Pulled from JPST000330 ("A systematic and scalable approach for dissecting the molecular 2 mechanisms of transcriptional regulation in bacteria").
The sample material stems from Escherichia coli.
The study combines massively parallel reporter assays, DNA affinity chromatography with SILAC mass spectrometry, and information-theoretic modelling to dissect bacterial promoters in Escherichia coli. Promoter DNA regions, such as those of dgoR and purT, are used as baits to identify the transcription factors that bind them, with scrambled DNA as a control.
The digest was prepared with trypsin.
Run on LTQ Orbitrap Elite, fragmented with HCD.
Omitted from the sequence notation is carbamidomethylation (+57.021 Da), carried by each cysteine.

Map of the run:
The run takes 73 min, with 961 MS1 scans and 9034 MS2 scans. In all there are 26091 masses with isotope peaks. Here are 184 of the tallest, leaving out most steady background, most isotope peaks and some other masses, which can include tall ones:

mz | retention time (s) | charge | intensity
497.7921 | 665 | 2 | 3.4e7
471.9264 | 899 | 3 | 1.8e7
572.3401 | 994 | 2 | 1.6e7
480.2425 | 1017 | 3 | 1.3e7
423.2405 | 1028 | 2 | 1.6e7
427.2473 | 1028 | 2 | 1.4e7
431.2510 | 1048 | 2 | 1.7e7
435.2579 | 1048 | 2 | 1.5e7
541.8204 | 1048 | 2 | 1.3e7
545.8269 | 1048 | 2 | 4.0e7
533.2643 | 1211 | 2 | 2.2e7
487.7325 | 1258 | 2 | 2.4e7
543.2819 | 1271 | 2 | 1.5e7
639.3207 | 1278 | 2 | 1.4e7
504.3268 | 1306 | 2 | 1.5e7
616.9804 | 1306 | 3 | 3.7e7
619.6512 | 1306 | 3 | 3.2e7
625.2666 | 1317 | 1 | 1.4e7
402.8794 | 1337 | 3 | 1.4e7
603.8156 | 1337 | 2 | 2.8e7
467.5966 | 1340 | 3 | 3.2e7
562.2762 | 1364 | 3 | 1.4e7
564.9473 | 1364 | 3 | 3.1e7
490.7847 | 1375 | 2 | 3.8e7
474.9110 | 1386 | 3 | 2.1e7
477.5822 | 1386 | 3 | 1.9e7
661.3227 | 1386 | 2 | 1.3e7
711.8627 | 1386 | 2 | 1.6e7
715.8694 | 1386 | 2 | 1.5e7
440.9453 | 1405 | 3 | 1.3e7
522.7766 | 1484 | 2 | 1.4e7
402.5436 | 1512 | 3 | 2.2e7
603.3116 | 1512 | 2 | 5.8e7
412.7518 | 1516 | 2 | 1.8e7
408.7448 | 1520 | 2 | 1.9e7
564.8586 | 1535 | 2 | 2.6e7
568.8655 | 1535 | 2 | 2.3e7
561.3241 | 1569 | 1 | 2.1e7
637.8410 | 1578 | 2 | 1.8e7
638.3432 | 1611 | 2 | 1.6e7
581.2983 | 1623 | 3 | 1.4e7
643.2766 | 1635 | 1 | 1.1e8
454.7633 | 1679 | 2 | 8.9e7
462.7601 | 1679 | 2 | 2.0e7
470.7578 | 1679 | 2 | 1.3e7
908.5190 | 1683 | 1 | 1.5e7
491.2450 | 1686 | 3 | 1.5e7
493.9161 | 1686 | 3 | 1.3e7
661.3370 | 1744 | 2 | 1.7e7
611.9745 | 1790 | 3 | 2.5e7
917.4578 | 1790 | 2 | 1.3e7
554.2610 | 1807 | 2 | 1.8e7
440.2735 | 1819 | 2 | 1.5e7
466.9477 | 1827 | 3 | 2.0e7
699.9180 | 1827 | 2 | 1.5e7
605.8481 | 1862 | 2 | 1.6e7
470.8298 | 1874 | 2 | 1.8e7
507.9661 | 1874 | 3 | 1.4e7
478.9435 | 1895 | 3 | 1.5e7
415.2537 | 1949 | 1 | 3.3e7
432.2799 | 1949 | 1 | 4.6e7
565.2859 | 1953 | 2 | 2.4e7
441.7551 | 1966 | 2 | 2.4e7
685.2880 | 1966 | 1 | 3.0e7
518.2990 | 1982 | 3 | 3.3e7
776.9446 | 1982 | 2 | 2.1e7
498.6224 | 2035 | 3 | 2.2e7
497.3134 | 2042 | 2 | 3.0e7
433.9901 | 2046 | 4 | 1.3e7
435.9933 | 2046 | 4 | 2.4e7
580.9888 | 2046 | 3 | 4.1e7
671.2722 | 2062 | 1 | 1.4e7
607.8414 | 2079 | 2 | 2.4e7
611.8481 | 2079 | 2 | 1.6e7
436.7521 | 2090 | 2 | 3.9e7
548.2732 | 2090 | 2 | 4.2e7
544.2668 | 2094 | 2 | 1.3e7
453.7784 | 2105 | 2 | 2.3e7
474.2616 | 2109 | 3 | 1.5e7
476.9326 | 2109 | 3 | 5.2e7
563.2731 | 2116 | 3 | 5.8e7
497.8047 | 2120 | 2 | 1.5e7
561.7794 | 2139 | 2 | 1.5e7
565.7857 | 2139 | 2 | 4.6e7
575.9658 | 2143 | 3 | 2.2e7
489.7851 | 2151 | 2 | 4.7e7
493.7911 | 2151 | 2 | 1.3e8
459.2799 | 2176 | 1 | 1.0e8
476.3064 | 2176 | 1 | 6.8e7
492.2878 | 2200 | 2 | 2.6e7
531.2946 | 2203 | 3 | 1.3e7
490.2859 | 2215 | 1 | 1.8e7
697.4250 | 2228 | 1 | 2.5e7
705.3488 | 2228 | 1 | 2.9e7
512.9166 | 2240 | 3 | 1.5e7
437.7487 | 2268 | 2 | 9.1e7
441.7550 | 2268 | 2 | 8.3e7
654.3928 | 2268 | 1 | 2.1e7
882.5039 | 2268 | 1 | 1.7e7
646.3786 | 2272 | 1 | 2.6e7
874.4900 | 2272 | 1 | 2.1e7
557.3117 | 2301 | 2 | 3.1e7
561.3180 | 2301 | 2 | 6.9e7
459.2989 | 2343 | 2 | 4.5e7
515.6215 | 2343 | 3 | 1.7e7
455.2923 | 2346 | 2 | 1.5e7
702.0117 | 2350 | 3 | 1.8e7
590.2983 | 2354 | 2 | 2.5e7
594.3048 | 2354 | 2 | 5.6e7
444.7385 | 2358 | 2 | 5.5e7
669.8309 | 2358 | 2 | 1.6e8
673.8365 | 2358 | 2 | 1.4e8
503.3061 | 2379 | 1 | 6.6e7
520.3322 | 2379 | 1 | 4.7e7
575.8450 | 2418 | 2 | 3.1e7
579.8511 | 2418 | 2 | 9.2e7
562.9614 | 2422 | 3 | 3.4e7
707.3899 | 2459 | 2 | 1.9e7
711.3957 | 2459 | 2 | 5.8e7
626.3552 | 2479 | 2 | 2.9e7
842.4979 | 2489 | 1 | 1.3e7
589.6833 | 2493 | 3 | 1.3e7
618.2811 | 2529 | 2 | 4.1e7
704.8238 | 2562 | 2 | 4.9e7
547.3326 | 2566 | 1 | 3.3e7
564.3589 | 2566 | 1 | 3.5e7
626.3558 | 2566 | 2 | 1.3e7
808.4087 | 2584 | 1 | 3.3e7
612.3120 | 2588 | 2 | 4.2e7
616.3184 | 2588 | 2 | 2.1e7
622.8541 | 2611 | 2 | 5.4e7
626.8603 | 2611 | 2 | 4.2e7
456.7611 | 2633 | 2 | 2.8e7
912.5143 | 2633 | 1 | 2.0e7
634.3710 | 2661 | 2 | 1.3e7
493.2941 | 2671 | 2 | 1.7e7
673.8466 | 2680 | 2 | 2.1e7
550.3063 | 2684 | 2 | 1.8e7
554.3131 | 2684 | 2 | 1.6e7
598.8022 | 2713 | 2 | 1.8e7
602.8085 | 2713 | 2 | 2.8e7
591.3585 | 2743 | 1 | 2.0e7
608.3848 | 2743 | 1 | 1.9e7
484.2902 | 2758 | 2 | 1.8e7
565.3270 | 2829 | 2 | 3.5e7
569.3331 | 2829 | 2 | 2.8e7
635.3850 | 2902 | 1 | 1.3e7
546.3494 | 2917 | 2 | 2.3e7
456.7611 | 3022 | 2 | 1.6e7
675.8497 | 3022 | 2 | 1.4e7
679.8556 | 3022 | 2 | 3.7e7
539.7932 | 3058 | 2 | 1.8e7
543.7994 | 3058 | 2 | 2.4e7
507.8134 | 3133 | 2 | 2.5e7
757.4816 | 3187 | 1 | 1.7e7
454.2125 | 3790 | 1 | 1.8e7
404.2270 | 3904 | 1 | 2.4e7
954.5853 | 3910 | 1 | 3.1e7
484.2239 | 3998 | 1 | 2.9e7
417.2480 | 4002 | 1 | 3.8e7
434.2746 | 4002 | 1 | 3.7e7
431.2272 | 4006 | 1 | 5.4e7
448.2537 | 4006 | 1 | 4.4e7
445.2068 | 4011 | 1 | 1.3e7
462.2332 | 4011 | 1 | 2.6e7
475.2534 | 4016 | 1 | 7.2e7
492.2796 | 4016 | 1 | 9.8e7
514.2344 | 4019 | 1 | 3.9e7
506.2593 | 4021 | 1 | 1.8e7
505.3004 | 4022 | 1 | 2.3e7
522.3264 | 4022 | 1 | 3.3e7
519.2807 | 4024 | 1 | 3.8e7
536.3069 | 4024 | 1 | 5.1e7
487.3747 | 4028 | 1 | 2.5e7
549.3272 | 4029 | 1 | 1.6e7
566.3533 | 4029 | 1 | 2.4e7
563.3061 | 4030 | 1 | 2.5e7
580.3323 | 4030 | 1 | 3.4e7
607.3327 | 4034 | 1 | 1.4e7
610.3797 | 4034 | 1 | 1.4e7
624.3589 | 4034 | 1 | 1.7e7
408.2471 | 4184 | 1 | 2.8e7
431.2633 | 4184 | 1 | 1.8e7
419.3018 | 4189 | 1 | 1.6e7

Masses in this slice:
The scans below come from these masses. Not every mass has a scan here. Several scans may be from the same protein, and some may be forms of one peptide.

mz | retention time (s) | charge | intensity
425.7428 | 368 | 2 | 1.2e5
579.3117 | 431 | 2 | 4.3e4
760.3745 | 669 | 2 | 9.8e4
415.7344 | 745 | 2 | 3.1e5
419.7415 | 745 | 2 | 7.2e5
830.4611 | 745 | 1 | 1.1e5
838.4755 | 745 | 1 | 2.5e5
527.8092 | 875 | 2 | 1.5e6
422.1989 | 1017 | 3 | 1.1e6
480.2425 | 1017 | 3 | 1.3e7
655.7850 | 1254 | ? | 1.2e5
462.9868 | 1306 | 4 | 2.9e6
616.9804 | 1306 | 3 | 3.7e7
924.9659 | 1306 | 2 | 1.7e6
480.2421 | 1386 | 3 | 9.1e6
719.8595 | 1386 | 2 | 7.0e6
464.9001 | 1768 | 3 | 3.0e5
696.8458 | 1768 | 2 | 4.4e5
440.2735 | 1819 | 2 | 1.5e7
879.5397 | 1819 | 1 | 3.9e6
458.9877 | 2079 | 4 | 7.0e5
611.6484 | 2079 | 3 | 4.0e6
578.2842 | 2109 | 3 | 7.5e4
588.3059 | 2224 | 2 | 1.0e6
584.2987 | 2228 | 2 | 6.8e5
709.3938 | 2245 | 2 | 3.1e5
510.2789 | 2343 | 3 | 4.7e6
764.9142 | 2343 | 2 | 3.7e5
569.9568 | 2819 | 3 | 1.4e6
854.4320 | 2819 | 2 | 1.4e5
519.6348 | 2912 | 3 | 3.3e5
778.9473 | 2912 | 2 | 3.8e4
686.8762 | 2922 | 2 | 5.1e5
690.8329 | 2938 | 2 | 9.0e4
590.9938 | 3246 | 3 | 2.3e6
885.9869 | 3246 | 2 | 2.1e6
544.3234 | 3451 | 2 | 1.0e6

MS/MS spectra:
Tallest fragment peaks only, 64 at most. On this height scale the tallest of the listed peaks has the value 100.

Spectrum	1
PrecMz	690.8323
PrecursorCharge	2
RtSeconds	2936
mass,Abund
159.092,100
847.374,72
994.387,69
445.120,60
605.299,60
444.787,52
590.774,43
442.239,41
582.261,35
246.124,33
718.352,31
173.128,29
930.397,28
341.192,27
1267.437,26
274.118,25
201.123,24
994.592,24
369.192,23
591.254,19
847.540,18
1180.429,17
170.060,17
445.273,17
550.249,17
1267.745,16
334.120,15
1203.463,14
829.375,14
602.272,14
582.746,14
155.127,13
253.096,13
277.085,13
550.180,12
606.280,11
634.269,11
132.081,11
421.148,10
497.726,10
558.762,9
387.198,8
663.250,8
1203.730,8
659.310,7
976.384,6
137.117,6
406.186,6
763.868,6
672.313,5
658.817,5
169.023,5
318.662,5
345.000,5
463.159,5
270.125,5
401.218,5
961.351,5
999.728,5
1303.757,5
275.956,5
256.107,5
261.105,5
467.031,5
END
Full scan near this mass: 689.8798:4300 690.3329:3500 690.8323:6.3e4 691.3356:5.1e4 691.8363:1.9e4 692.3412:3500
Peptide call: ISWM(ox)EIYTGEK(+8)
Confidence in the match: confident, 99%
Peaks accounted for: 137.117 (y1-18); 155.127 (y1); 159.092 (W immonium); 173.128 (a2); 201.123 (b2); 341.192 (y3); 369.192 (b3-18); 387.198 (b3); 421.148 (internal SWM(ox)); 442.239 (y4); 463.159 (internal WM(ox)E); 497.726 (y8^2); 582.261 (y9-17^2); 590.774 (y9^2); 605.299 (y5)

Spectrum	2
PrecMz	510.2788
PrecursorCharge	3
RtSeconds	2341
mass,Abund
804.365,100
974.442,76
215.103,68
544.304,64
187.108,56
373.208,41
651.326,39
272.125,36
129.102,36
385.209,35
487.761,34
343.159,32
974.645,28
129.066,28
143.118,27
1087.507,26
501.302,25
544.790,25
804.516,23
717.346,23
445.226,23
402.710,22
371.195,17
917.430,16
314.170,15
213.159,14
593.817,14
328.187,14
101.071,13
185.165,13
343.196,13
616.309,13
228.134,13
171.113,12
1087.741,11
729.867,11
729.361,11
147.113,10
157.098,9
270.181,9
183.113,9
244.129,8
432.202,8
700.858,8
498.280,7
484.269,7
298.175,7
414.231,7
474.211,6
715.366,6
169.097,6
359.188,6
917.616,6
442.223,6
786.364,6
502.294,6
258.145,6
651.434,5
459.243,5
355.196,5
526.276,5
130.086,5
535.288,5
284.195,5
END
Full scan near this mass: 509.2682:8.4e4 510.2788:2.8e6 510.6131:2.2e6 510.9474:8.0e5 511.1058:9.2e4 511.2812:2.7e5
Peptide call: AGVDVLGISTDKPEK
Confidence in the match: confident, 99%
Peaks accounted for: 101.071 (a2); 129.066 (b2); 129.102 (y1-18); 130.086 (y1-17); 147.113 (y1); 187.108 (y3^2); 228.134 (b3); 258.145 (y2-18); 270.181 (internal VLG); 272.125 (internal GVD); 284.195 (internal LGI); 314.170 (internal VDV); 328.187 (internal DVL); 343.159 (b4); 355.196 (y3-18); 359.188 (y6^2); 371.195 (internal GVDV); 373.208 (y3); 385.209 (internal DVLG); 402.710 (y7^2); 414.231 (a5); 432.202 (internal STDK); 442.223 (b5); 459.243 (y8^2); 484.269 (y4-17); 487.761 (y9^2); 501.302 (y4); 535.288 (y10-18^2); 544.304 (y10^2)

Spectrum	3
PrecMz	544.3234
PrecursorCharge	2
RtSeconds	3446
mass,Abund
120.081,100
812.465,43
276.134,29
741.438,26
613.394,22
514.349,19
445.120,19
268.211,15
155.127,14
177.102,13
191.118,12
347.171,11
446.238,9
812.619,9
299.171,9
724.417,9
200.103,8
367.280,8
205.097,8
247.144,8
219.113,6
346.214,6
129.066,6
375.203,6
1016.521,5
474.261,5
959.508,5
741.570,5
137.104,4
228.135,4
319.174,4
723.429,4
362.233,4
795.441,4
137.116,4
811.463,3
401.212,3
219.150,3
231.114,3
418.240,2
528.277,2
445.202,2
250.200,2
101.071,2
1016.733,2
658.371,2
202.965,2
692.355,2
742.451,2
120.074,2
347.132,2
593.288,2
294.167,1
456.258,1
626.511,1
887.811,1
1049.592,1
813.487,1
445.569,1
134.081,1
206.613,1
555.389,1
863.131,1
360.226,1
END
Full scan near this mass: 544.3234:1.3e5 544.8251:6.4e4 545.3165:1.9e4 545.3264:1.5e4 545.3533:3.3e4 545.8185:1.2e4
Peptide call: AGFAQVFVLK(+8)
Confidence in the match: confident, 99%
Peaks accounted for: 101.071 (a2); 120.081 (F immonium); 129.066 (b2); 137.116 (y1-18); 155.127 (y1); 177.102 (internal GF-28); 191.118 (internal FA-28); 200.103 (internal AQ); 205.097 (internal GF); 219.113 (internal FA); 219.150 (internal VF-28); 228.135 (internal QV); 247.144 (internal VF); 250.200 (y2-18); 268.211 (y2); 276.134 (b3); 299.171 (internal AQV); 319.174 (a4); 346.214 (internal VFV); 347.171 (b4); 360.226 (internal FVL); 367.280 (y3); 375.203 (internal QVF); 446.238 (internal FAQV); 514.349 (y4)

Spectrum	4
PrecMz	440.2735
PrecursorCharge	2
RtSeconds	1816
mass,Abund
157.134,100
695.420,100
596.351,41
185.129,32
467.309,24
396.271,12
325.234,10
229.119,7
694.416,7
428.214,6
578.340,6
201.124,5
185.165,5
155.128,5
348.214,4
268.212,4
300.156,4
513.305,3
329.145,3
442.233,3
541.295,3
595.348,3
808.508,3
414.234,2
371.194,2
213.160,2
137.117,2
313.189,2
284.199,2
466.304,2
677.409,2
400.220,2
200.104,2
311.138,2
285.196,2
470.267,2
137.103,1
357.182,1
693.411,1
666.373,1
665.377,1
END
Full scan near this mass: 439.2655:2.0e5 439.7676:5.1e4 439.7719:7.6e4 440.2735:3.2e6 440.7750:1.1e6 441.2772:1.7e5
Peptide call: AIVEAAGLK(+8)
Confidence in the match: confident, 99%
Peaks accounted for: 137.117 (y1-18); 155.128 (y1); 157.134 (a2); 185.129 (b2); 185.165 (internal IV-28); 200.104 (internal AAG); 201.124 (internal VE-28); 213.160 (internal IV); 229.119 (internal VE); 268.212 (y2); 284.199 (b3); 300.156 (internal VEA); 313.189 (internal AAGL); 325.234 (y3); 329.145 (internal EAAG); 348.214 (y7^2); 371.194 (internal VEAA); 396.271 (y4); 467.309 (y5); 578.340 (y6-18); 596.351 (y6); 677.409 (y7-18); 695.420 (y7); 808.508 (y8)

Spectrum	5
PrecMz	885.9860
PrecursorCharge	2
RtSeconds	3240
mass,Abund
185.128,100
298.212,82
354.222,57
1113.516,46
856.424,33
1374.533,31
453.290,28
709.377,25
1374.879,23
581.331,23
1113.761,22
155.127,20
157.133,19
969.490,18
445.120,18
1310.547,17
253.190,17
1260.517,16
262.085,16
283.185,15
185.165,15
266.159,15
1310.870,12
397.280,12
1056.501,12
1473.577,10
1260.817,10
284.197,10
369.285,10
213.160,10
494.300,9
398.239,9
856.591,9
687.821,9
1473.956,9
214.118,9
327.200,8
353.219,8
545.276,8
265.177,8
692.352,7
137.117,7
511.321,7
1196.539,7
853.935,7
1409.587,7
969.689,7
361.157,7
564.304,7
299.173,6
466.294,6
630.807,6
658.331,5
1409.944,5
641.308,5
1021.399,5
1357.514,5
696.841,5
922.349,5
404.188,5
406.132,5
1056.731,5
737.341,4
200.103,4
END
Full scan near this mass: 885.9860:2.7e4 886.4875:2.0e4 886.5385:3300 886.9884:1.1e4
Peptide call: IAIVNM(ox)GSLFQQVAQK(+8)
Confidence in the match: confident, 99%
Peaks accounted for: 137.117 (y1-18); 155.127 (y1); 157.133 (a2); 185.128 (b2); 185.165 (internal IV-28); 200.103 (internal AQ); 213.160 (internal IV); 214.118 (internal VN); 262.085 (internal NM(ox)); 265.177 (y2-18); 266.159 (y2-17); 283.185 (y2); 284.197 (internal AIV); 298.212 (b3); 299.173 (internal QVA); 327.200 (internal IVN); 354.222 (y3); 361.157 (internal VNM(ox)); 369.285 (a4); 397.280 (b4); 398.239 (internal AIVN); 404.188 (internal FQQ); 406.132 (internal NM(ox)GS); 453.290 (y4); 494.300 (b5-17); 511.321 (b5)

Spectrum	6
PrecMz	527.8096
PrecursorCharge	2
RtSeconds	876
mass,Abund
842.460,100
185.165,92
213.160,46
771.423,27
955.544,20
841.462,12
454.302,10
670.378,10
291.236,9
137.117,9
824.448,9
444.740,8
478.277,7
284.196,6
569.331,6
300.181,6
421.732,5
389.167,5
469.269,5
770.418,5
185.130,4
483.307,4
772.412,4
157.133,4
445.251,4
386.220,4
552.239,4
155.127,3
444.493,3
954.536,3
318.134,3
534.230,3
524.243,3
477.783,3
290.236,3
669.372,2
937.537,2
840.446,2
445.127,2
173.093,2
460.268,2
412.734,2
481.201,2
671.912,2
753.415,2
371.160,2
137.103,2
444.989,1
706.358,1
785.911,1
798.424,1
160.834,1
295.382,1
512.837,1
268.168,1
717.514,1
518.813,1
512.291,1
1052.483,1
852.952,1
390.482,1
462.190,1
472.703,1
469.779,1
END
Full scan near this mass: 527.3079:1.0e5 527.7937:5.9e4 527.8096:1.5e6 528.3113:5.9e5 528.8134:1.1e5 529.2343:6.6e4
Peptide call: VLATTDYK(+8)K(+8)
Confidence in the match: confident, 99%
Peaks accounted for: 137.117 (y1-18); 155.127 (y1); 157.133 (internal LA-28); 173.093 (internal AT); 185.130 (internal LA); 185.165 (a2); 213.160 (b2); 284.196 (b3); 291.236 (y2); 300.181 (internal YK(+8)); 318.134 (internal TTD); 386.220 (y6^2); 389.167 (internal ATTD); 412.734 (y7-18^2); 421.732 (y7^2); 454.302 (y3); 469.269 (y8-18^2); 469.779 (y8-18^2 isotope); 478.277 (y8^2); 481.201 (internal TTDY); 518.813 (prec-18^2); 569.331 (y4); 670.378 (y5); 753.415 (y6-18); 771.423 (y6); 824.448 (y7-18); 842.460 (y7); 937.537 (y8-18); 955.544 (y8)

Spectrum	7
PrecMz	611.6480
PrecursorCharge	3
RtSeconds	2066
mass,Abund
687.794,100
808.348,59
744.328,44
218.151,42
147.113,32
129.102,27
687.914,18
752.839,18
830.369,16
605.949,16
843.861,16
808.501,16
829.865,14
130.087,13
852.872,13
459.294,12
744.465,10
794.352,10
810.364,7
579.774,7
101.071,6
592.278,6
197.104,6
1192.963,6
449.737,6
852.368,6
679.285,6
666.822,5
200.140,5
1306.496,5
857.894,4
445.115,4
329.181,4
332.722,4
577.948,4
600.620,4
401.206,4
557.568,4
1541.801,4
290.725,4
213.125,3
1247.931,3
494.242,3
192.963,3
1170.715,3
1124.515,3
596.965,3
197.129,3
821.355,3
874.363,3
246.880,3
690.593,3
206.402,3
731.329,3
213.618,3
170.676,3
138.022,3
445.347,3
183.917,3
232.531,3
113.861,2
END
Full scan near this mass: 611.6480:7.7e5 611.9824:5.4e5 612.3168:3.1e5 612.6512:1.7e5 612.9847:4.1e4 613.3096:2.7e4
Peptide call: GRASELQRMETDLQAK
Confidence in the match: probable, 90%
Peaks accounted for: 101.071 (Q immonium); 129.102 (y1-18); 130.087 (y1-17); 147.113 (y1); 197.104 (b2-17); 200.140 (y2-18); 218.151 (y2); 329.181 (y3-17); 401.206 (internal ASEL); 459.294 (y4)

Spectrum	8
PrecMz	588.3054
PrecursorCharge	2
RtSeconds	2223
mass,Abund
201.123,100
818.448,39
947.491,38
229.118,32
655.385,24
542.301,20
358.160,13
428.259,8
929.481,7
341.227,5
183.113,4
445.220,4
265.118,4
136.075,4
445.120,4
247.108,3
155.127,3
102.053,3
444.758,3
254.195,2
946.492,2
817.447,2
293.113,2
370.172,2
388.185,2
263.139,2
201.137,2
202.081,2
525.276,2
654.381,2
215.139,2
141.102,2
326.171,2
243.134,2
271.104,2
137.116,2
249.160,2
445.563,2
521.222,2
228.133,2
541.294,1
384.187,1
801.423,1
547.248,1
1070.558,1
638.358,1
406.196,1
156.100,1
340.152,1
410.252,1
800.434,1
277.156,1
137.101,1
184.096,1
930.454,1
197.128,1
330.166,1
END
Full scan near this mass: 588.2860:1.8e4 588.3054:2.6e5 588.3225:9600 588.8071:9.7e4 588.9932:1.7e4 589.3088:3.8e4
Peptide call: DLEYLNSSVK(+8)
Confidence in the match: confident, 99%
Peaks accounted for: 102.053 (E immonium); 136.075 (Y immonium); 137.116 (y1-18); 155.127 (y1); 201.123 (a2); 202.081 (internal NS); 215.139 (internal LE-28); 228.133 (internal LN); 229.118 (b2); 243.134 (internal LE); 249.160 (internal YL-28); 254.195 (y2); 263.139 (y5-17^2); 265.118 (internal EY-28); 277.156 (internal YL); 293.113 (internal EY); 330.166 (a3); 340.152 (b3-18); 341.227 (y3); 358.160 (b3); 388.185 (internal NSSV); 406.196 (internal LEY); 410.252 (y4-18); 428.259 (y4); 521.222 (b4); 525.276 (y5-17); 542.301 (y5); 638.358 (y6-17); 655.385 (y6); 800.434 (y7-18); 801.423 (y7-17); 818.448 (y7); 929.481 (y8-18); 947.491 (y8)

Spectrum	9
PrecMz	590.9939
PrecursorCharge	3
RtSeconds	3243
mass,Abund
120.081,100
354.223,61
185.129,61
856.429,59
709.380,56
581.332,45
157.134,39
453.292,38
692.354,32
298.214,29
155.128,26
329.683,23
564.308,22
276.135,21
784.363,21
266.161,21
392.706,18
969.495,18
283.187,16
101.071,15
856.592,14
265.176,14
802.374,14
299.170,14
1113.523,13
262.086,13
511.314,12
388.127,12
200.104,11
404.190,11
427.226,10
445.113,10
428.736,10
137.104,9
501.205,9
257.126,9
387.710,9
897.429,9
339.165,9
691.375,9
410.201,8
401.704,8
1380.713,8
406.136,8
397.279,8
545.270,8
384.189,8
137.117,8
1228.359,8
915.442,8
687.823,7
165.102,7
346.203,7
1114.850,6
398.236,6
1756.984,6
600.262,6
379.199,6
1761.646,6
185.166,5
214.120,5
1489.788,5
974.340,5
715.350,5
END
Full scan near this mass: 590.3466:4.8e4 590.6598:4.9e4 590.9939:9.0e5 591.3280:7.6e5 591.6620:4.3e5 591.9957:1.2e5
Same neutral mass as scan 5, at another charge and at about the same time. Recurring here: scan 5's b2, b3, b4, b5, y1, y2, y3 and y4.
Peptide call: IAIVNM(ox)GSLFQQVAQK(+8)
Confidence in the match: confident, 99%
Peaks accounted for: 101.071 (Q immonium); 120.081 (F immonium); 137.117 (y1-18); 155.128 (y1); 157.134 (a2); 185.129 (b2); 200.104 (internal AQ); 214.120 (internal VN); 257.126 (internal QQ); 262.086 (internal NM(ox)); 265.176 (y2-18); 266.161 (y2-17); 276.135 (internal FQ); 283.187 (y2); 298.214 (b3); 299.170 (internal QVA); 354.223 (y3); 397.279 (b4); 398.236 (internal AIVN); 404.190 (internal FQQ); 406.136 (internal NM(ox)GS); 427.226 (internal QQVA); 428.736 (y7^2); 453.292 (y4); 511.314 (b5); 564.308 (y5-17); 581.332 (y5); 687.823 (y12^2); 692.354 (y6-17); 709.380 (y6)

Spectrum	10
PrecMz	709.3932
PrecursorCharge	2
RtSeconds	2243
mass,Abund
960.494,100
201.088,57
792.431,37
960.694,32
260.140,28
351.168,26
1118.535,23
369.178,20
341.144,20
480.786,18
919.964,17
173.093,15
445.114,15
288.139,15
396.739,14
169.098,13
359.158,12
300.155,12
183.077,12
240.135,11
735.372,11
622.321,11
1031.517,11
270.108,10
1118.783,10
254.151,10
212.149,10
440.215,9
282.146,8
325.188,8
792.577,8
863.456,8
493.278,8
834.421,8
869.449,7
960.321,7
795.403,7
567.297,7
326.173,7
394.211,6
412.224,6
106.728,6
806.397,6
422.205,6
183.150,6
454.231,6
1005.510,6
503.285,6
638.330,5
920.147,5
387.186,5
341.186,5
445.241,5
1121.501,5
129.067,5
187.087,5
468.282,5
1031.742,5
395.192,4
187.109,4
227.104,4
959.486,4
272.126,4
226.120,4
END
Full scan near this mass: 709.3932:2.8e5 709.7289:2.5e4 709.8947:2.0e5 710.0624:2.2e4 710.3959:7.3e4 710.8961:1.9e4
Peptide call: EAVSAPAPQVELAK(+8)
Confidence in the match: probable, 90%
Peaks accounted for: 173.093 (a2); 183.077 (b2-18); 201.088 (b2); 240.135 (internal APA); 282.146 (b3-18); 300.155 (b3); 325.188 (internal PQV); 369.178 (b4-18); 387.186 (b4); 394.211 (internal PAPQ); 396.739 (y7^2); 440.215 (b5-18); 454.231 (internal PQVE); 468.282 (y4); 480.786 (y9^2); 493.278 (internal PAPQV); 622.321 (internal PAPQVE)

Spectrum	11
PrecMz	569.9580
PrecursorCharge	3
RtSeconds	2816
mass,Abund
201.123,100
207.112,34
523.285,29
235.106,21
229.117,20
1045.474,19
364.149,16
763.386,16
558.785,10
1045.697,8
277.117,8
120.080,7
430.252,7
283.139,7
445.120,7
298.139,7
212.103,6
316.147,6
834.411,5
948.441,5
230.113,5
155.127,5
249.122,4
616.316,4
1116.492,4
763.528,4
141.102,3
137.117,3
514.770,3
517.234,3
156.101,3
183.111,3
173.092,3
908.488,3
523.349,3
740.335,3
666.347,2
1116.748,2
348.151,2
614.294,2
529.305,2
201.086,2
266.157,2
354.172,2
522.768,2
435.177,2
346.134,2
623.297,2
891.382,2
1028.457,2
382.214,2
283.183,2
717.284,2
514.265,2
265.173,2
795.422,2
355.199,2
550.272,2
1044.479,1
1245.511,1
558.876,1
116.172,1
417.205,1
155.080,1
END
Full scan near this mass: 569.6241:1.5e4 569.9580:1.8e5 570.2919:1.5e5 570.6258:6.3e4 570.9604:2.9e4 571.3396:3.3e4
Peptide call: DISFEAPNAPHVFQK(+8)
Confidence in the match: confident, 99%
Peaks accounted for: 120.080 (F immonium); 137.117 (y1-18); 155.127 (y1); 173.092 (internal EA-28); 201.086 (internal EA); 201.123 (a2); 207.112 (y3-17^2); 212.103 (internal PN); 229.117 (b2); 235.106 (internal SF); 249.122 (internal FE-28); 265.173 (y2-18); 266.157 (y2-17); 277.117 (internal FE); 283.139 (internal APN); 283.183 (y2); 298.139 (b3-18); 316.147 (b3); 346.134 (internal SFE-18); 348.151 (internal FEA); 354.172 (internal APNA); 364.149 (internal SFE); 382.214 (y6^2); 430.252 (y3); 514.770 (y9-17^2); 523.285 (y9^2); 529.305 (y4); 616.316 (internal PNAPHV)

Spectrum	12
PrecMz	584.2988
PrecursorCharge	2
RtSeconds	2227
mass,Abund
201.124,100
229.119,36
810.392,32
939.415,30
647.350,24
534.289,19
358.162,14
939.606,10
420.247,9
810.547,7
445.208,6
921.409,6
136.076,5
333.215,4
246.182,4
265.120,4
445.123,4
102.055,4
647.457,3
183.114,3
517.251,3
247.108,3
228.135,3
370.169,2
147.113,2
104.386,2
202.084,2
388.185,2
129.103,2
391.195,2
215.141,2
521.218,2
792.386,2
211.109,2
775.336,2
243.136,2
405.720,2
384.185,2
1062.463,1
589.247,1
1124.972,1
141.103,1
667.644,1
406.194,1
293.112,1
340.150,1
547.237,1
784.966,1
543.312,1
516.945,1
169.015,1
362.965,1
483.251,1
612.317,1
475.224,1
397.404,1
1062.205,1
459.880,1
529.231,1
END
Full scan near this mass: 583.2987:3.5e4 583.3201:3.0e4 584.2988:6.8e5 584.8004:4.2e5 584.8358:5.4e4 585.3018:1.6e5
Against scan 8, this peptide measures about 8.01 Da lighter. Recurring here: that scan's b2 and b3. Moved by the same mass: that scan's y1 to 147.113, y2 to 246.182, y3 to 333.215, y4 to 420.247, y5 to 534.289.
Peptide call: DLEYLNSSVK
Confidence in the match: confident, 99%
Peaks accounted for: 102.055 (E immonium); 129.103 (y1-18); 136.076 (Y immonium); 147.113 (y1); 201.124 (a2); 202.084 (internal NS); 211.109 (b2-18); 215.141 (internal LE-28); 228.135 (internal LN); 229.119 (b2); 243.136 (internal LE); 246.182 (y2); 265.120 (internal EY-28); 293.112 (internal EY); 333.215 (y3); 340.150 (b3-18); 358.162 (b3); 388.185 (internal NSSV); 391.195 (internal YLN); 405.720 (y7^2); 406.194 (internal LEY); 420.247 (y4); 534.289 (y5)

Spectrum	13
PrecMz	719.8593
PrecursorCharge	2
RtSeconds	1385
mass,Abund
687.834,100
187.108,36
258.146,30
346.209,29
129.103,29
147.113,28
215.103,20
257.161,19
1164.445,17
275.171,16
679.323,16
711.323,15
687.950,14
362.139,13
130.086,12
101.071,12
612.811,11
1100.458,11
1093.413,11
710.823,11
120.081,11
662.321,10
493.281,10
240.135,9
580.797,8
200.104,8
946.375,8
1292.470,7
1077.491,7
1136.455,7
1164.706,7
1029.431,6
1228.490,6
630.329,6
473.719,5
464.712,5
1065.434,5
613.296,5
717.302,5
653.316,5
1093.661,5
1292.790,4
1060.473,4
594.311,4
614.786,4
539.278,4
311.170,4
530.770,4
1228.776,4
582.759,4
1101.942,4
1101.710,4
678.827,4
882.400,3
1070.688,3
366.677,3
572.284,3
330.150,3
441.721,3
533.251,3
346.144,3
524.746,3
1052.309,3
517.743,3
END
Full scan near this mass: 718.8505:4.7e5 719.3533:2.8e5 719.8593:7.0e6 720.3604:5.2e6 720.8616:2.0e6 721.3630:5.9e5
Peptide call: DVM(ox)AQRQTFAQK
Confidence in the match: confident, 99%
Peaks accounted for: 101.071 (Q immonium); 120.081 (F immonium); 129.103 (y1-18); 130.086 (y1-17); 147.113 (y1); 187.108 (a2); 200.104 (internal AQ); 215.103 (b2); 257.161 (y2-18); 258.146 (y2-17); 275.171 (y2); 346.209 (y3); 362.139 (b3); 464.712 (b8-18^2); 473.719 (b8^2); 493.281 (y4); 530.770 (y9-17^2); 539.278 (y9^2); 582.759 (b10^2); 594.311 (y5); 612.811 (y10^2); 711.323 (prec-17^2)

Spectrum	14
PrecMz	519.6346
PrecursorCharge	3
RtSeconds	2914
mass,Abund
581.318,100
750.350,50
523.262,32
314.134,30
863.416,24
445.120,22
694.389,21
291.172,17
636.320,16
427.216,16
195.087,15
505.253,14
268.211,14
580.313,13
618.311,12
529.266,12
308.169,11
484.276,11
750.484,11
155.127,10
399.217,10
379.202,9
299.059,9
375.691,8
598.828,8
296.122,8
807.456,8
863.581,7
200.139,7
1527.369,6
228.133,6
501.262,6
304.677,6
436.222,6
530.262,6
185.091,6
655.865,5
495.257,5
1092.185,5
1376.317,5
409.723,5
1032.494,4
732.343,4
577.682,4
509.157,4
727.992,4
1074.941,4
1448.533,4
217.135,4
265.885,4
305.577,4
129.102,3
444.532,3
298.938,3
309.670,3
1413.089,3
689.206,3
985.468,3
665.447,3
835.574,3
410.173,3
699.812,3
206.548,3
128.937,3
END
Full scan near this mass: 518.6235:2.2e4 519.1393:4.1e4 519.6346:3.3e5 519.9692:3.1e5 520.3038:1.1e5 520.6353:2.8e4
Peptide call: GHIAGSINLLPSEIK(+8)
Confidence in the match: confident, 99%
Peaks accounted for: 155.127 (y1); 185.091 (internal PS); 195.087 (b2); 200.139 (internal IN-28); 228.133 (internal IN); 268.211 (y2); 291.172 (y5^2); 296.122 (internal PSE-18); 308.169 (b3); 309.670 (b7-18^2); 314.134 (internal PSE); 375.691 (b8^2); 379.202 (b4); 427.216 (internal LPSE); 436.222 (b5); 484.276 (y4); 495.257 (a6); 505.253 (b6-18); 523.262 (b6); 581.318 (y5); 618.311 (b7-18); 636.320 (b13-18^2); 694.389 (y6); 732.343 (b8-18)

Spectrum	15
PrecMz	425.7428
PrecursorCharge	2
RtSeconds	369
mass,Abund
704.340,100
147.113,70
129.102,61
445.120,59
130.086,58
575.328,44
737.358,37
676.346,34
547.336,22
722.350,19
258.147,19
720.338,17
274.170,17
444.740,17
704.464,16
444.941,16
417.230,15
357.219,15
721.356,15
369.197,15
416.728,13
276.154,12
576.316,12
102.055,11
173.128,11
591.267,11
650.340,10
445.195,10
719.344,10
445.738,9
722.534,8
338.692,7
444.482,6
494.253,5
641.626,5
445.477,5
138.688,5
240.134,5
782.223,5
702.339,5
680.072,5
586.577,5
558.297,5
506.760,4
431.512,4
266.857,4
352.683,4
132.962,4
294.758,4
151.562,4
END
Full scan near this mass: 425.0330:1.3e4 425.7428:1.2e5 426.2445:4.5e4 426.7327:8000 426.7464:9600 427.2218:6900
Peptide call: LSRFAEK
Confidence in the match: confident, 99%
Peaks accounted for: 102.055 (E immonium); 129.102 (y1-18); 130.086 (y1-17); 147.113 (y1); 173.128 (a2); 258.147 (y2-18); 276.154 (y2); 352.683 (b6^2); 357.219 (b3); 369.197 (y6^2); 416.728 (prec-18^2); 417.230 (prec-17^2); 494.253 (y4); 547.336 (a5); 558.297 (b5-17); 575.328 (b5); 650.340 (y5); 704.340 (b6); 720.338 (y6-17); 737.358 (y6)

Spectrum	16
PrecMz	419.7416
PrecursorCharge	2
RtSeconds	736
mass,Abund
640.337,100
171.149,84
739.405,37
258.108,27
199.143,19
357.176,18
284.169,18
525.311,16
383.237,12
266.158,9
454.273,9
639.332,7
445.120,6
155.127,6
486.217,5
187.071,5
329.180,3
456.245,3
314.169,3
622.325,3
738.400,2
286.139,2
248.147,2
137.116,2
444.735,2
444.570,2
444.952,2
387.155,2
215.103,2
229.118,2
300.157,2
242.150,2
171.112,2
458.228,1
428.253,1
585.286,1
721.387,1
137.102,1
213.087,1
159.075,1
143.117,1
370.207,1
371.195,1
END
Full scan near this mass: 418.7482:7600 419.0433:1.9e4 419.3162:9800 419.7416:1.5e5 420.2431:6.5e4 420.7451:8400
Peptide call: VVDAAVEK(+8)
Confidence in the match: confident, 99%
Peaks accounted for: 137.116 (y1-18); 143.117 (internal AV-28); 155.127 (y1); 159.075 (internal DA-28); 171.112 (internal AV); 171.149 (a2); 187.071 (internal DA); 199.143 (b2); 215.103 (internal VD); 229.118 (internal VE); 242.150 (internal AAV); 258.108 (internal DAA); 266.158 (y2-18); 284.169 (y2); 286.139 (internal VDA); 300.157 (internal AVE); 314.169 (b3); 357.176 (internal VDAA); 370.207 (y7^2); 371.195 (internal AAVE); 383.237 (y3); 428.253 (a5); 454.273 (y4); 456.245 (b5); 525.311 (y5); 622.325 (y6-18); 640.337 (y6); 739.405 (y7)

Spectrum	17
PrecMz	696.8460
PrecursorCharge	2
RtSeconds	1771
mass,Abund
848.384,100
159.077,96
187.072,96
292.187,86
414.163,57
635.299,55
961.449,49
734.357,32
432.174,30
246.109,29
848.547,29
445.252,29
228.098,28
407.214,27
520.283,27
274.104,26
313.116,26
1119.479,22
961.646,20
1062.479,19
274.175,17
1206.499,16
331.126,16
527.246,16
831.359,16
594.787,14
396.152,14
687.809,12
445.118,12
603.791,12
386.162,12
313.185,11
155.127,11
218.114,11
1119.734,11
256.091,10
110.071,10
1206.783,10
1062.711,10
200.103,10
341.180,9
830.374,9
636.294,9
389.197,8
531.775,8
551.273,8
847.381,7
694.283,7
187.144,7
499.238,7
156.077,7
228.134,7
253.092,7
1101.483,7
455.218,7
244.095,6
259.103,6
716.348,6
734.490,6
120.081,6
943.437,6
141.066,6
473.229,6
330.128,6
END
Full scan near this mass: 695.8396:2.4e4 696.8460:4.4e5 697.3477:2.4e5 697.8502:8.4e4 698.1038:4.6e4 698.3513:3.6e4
Peptide call: DASGTINVDIDHK(+8)
Confidence in the match: confident, 99%
Peaks accounted for: 110.071 (H immonium); 155.127 (y1); 159.077 (a2); 187.072 (b2); 228.134 (internal IN); 246.109 (a3); 253.092 (internal DH); 256.091 (b3-18); 274.104 (b3); 274.175 (y2-18); 292.187 (y2); 313.116 (b4-18); 331.126 (b4); 389.197 (y3-18); 407.214 (y3); 414.163 (b5-18); 432.174 (b5); 527.246 (b6-18)

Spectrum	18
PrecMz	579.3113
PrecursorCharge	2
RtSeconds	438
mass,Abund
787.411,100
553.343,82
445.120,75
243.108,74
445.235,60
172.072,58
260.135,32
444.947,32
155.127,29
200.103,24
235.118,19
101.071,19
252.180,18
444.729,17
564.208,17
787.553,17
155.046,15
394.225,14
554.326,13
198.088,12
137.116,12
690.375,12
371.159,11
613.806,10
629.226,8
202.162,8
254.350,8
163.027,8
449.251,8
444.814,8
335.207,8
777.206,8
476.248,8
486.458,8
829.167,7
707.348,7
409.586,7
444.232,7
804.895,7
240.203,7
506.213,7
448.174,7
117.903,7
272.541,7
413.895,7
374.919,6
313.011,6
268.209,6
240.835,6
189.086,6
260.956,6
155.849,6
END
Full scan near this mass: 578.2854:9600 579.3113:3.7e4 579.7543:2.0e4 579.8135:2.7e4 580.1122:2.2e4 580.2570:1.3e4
Peptide call: GNAQPHPSTIK(+8)
Confidence in the match: confident, 99%
Peaks accounted for: 101.071 (Q immonium); 137.116 (y1-18); 155.046 (b2-17); 155.127 (y1); 172.072 (b2); 243.108 (b3); 268.209 (y2); 371.159 (b4); 394.225 (y7^2); 449.251 (y8-18^2); 553.343 (y5)

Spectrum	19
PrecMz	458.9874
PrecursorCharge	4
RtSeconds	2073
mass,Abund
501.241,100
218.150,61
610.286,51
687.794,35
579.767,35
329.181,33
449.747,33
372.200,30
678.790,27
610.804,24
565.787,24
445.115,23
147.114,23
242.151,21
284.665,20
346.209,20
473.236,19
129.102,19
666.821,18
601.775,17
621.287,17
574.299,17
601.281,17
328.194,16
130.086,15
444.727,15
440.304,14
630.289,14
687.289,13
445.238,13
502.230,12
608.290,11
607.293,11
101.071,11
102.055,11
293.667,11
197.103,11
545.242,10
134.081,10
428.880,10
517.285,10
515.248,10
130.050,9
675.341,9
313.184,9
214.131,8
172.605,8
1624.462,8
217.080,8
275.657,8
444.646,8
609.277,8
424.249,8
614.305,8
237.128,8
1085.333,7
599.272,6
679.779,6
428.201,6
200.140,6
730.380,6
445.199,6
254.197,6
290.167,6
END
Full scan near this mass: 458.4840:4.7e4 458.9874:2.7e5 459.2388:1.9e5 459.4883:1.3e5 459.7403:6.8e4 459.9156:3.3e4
Peptide call: GRASELQRMETDLQAK
Confidence in the match: confident, 99%
Peaks accounted for: 101.071 (Q immonium); 102.055 (E immonium); 129.102 (y1-18); 130.086 (y1-17); 134.081 (b3-18^2); 147.114 (y1); 197.103 (b2-17); 214.131 (b2); 217.080 (internal SE); 218.150 (y2); 313.184 (internal LQA); 328.194 (y3-18); 329.181 (y3-17); 346.209 (y3); 372.200 (b4); 428.201 (internal DLQA); 444.727 (y15^4); 449.747 (b8^2); 473.236 (a5); 501.241 (b5); 515.248 (b9^2); 545.242 (internal QRME); 574.299 (y5); 579.767 (b10^2); 601.281 (y10-18^2); 601.775 (y10-17^2); 610.286 (y10^2); 614.305 (b6); 621.287 (b11-18^2); 630.289 (b11^2); 666.821 (y11^2); 675.341 (y6); 678.790 (b12-18^2); 687.794 (b12^2)

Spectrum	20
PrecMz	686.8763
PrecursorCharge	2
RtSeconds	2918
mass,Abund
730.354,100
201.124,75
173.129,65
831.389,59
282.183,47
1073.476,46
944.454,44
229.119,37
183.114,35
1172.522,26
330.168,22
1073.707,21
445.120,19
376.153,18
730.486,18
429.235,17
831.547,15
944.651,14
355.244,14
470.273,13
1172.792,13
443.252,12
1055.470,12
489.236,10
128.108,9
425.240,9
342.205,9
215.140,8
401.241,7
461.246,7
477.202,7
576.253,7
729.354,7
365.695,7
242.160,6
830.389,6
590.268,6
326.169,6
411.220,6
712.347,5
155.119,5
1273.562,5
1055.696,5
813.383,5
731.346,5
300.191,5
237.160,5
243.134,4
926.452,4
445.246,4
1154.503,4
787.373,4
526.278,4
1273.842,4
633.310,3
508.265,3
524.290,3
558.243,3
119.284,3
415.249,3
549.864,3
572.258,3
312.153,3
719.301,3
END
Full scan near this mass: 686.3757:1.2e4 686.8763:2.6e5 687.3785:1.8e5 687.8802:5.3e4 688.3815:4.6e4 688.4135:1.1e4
Peptide call: VTVELTPYDLSK(+8)
Confidence in the match: confident, 99%
Peaks accounted for: 173.129 (a2); 183.114 (b2-18); 201.124 (b2); 242.160 (y2); 282.183 (b3-18); 300.191 (b3); 312.153 (internal TVE-18); 330.168 (internal TVE); 342.205 (internal VEL); 355.244 (y3); 365.695 (y6^2); 376.153 (internal PYD); 401.241 (a4); 411.220 (b4-18); 429.235 (b4); 443.252 (internal TVEL); 470.273 (y4); 477.202 (internal TPYD); 489.236 (internal PYDL)

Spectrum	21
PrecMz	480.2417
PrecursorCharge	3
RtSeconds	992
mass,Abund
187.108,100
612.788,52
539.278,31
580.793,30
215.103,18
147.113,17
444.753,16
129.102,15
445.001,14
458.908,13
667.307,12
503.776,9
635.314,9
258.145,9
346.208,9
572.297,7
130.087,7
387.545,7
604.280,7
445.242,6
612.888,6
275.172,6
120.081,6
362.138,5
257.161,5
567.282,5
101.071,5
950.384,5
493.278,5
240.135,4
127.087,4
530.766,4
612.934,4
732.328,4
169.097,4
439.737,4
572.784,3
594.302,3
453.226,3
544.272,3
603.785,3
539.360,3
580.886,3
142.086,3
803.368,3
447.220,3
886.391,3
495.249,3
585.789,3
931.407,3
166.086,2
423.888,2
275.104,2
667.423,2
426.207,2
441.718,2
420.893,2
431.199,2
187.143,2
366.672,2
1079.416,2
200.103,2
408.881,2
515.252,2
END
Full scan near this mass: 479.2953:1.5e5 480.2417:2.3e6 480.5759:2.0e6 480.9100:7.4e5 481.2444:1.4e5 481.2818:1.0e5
The same neutral mass as scan 13, at another charge, but 7 min earlier. Recurring here: that scan's b2, b3, y1, y2, y3 and y4.
Peptide call: DVM(ox)AQRQTFAQK
Confidence in the match: confident, 99%
Peaks accounted for: 101.071 (Q immonium); 120.081 (F immonium); 129.102 (y1-18); 130.087 (y1-17); 147.113 (y1); 187.108 (a2); 200.103 (internal AQ); 215.103 (b2); 257.161 (y2-18); 258.145 (y2-17); 275.172 (y2); 346.208 (y3); 362.138 (b3); 408.881 (y10^3); 458.908 (prec-64^3); 493.278 (y4); 503.776 (y8^2)

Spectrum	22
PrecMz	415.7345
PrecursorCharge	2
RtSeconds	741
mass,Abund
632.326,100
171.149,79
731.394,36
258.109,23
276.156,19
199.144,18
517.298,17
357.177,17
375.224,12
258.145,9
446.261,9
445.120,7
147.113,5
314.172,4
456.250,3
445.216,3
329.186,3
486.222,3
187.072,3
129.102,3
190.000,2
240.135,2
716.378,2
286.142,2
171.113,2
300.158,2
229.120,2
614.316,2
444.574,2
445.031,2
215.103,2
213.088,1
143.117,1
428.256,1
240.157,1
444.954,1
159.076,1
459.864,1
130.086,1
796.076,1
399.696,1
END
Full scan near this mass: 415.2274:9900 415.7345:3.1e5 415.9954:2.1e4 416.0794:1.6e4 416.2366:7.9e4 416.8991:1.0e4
Against scan 16, the neutral mass is about 8.01 Da lighter. Shared peaks include that scan's b2, b3 and b5. Moved by the same mass: that scan's y1 to 147.113, y2 to 276.156, y3 to 375.224, y4 to 446.261, y5 to 517.298.
Peptide call: VVDAAVEK
Confidence in the match: confident, 99%
Peaks accounted for: 129.102 (y1-18); 130.086 (y1-17); 143.117 (internal AV-28); 147.113 (y1); 159.076 (internal DA-28); 171.113 (internal AV); 171.149 (a2); 187.072 (internal DA); 199.144 (b2); 215.103 (internal VD); 229.120 (internal VE); 258.109 (internal DAA); 258.145 (y2-18); 276.156 (y2); 286.142 (internal VDA); 300.158 (internal AVE); 314.172 (b3); 357.177 (internal VDAA); 375.224 (y3); 428.256 (y4-18); 446.261 (y4); 456.250 (b5); 517.298 (y5); 614.316 (y6-18); 632.326 (y6); 731.394 (y7)

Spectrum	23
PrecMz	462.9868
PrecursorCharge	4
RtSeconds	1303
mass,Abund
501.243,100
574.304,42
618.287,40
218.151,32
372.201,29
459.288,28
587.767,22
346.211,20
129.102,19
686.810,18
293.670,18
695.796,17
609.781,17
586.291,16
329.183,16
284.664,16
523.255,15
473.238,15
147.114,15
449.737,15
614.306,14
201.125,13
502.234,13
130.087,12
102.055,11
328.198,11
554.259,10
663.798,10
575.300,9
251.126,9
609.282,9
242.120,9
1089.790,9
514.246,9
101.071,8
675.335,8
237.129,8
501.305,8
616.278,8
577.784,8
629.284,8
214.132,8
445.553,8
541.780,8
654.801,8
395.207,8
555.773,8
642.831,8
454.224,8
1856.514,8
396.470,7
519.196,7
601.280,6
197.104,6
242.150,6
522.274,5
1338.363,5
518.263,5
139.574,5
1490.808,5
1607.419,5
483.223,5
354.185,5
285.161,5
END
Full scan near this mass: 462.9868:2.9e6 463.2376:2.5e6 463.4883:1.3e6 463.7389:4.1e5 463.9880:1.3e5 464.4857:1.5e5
Relative to scan 7, the neutral mass is about 16.00 Da heavier. Recurring here: scan 7's y1, y2 and y4.
Peptide call: GRASELQRM(ox)ETDLQAK
Confidence in the match: confident, 99%
Peaks accounted for: 101.071 (Q immonium); 102.055 (E immonium); 129.102 (y1-18); 130.087 (y1-17); 147.114 (y1); 197.104 (b2-17); 201.125 (y2-17); 214.132 (b2); 218.151 (y2); 242.120 (b5-18^2); 242.150 (internal LQ); 251.126 (b5^2); 285.161 (b3); 328.198 (y3-18); 329.183 (y3-17); 346.211 (y3); 354.185 (b4-18); 372.201 (b4); 449.737 (b8^2); 459.288 (y4); 473.238 (a5); 483.223 (b5-18); 501.243 (b5); 514.246 (b9-18^2); 522.274 (y13^3); 523.255 (b9^2); 554.259 (y9^2); 574.304 (y5); 575.300 (y5 isotope); 586.291 (y10-64^2); 587.767 (b10^2); 609.282 (y10-18^2); 609.781 (y10-17^2); 614.306 (b6); 618.287 (y10^2); 629.284 (b11-18^2); 675.335 (y6); 686.810 (b12-18^2); 695.796 (b12^2)

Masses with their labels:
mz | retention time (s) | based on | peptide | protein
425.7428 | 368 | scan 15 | LSRFAEK | bcp
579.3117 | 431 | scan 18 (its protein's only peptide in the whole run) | GNAQPHPSTIK(+8) | mqsA (rests on one peptide)
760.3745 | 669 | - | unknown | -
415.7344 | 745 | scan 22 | VVDAAVEK | icd
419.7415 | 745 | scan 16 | VVDAAVEK(+8) | icd
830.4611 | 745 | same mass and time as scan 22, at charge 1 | VVDAAVEK | icd
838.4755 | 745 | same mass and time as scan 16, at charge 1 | VVDAAVEK(+8) | icd
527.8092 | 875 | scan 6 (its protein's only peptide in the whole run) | VLATTDYK(+8)K(+8) | msrC (rests on one peptide)
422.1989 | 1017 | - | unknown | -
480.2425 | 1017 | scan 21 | DVM(ox)AQRQTFAQK | skp
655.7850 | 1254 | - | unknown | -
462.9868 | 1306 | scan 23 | GRASELQRM(ox)ETDLQAK | skp
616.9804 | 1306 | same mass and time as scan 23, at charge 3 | GRASELQRM(ox)ETDLQAK | skp
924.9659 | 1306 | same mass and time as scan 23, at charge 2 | GRASELQRM(ox)ETDLQAK | skp
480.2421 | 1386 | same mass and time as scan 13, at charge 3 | DVM(ox)AQRQTFAQK | skp
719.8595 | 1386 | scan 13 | DVM(ox)AQRQTFAQK | skp
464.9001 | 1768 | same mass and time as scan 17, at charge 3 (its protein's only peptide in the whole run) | DASGTINVDIDHK(+8) | ygiW (rests on one peptide)
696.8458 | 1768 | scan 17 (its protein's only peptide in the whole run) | DASGTINVDIDHK(+8) | ygiW (rests on one peptide)
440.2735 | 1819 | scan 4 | AIVEAAGLK(+8) | ridA
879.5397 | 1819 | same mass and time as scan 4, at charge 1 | AIVEAAGLK(+8) | ridA
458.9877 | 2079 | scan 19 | GRASELQRMETDLQAK | skp
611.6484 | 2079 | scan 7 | GRASELQRMETDLQAK | skp
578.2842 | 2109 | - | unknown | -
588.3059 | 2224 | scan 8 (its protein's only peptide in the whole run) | DLEYLNSSVK(+8) | argG (rests on one peptide)
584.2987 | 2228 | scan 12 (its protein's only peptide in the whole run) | DLEYLNSSVK | argG (rests on one peptide)
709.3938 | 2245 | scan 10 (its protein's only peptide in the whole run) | EAVSAPAPQVELAK(+8) | rhtC (rests on one peptide)
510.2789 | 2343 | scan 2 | AGVDVLGISTDKPEK | bcp
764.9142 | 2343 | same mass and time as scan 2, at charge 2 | AGVDVLGISTDKPEK | bcp
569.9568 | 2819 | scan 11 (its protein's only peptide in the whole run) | DISFEAPNAPHVFQK(+8) | secB (rests on one peptide)
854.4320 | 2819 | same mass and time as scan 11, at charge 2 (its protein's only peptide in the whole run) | DISFEAPNAPHVFQK(+8) | secB (rests on one peptide)
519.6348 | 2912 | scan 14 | GHIAGSINLLPSEIK(+8) | yibN
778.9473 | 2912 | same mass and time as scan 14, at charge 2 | GHIAGSINLLPSEIK(+8) | yibN
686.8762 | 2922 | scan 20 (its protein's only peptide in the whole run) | VTVELTPYDLSK(+8) | infA (rests on one peptide)
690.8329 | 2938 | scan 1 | ISWM(ox)EIYTGEK(+8) | icd
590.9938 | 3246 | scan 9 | IAIVNM(ox)GSLFQQVAQK(+8) | skp
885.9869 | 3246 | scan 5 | IAIVNM(ox)GSLFQQVAQK(+8) | skp
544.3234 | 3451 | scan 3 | AGFAQVFVLK(+8) | yibN

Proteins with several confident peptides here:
- Scans 1, 16 and 22: 2 peptides of Isocitrate dehydrogenase [NADP] (icd, P08200). These scans cover residues 48-55 and 63-73 of its 416 residues.
- Scans 2 and 15: 2 peptides of Putative peroxiredoxin bcp (bcp, P0AE54). These scans cover residues 63-84 of its 156 residues.
- Scans 3 and 14: 2 peptides of Uncharacterized protein YibN (yibN, P0AG29). These scans cover residues 68-82 and 117-126 of its 143 residues.
- Scans 5, 7, 9, 13, 19, 21 and 23: 3 peptides of Chaperone protein Skp (skp, P0AEU9). These scans cover residues 24-39, 52-67 and 86-97 of its 161 residues.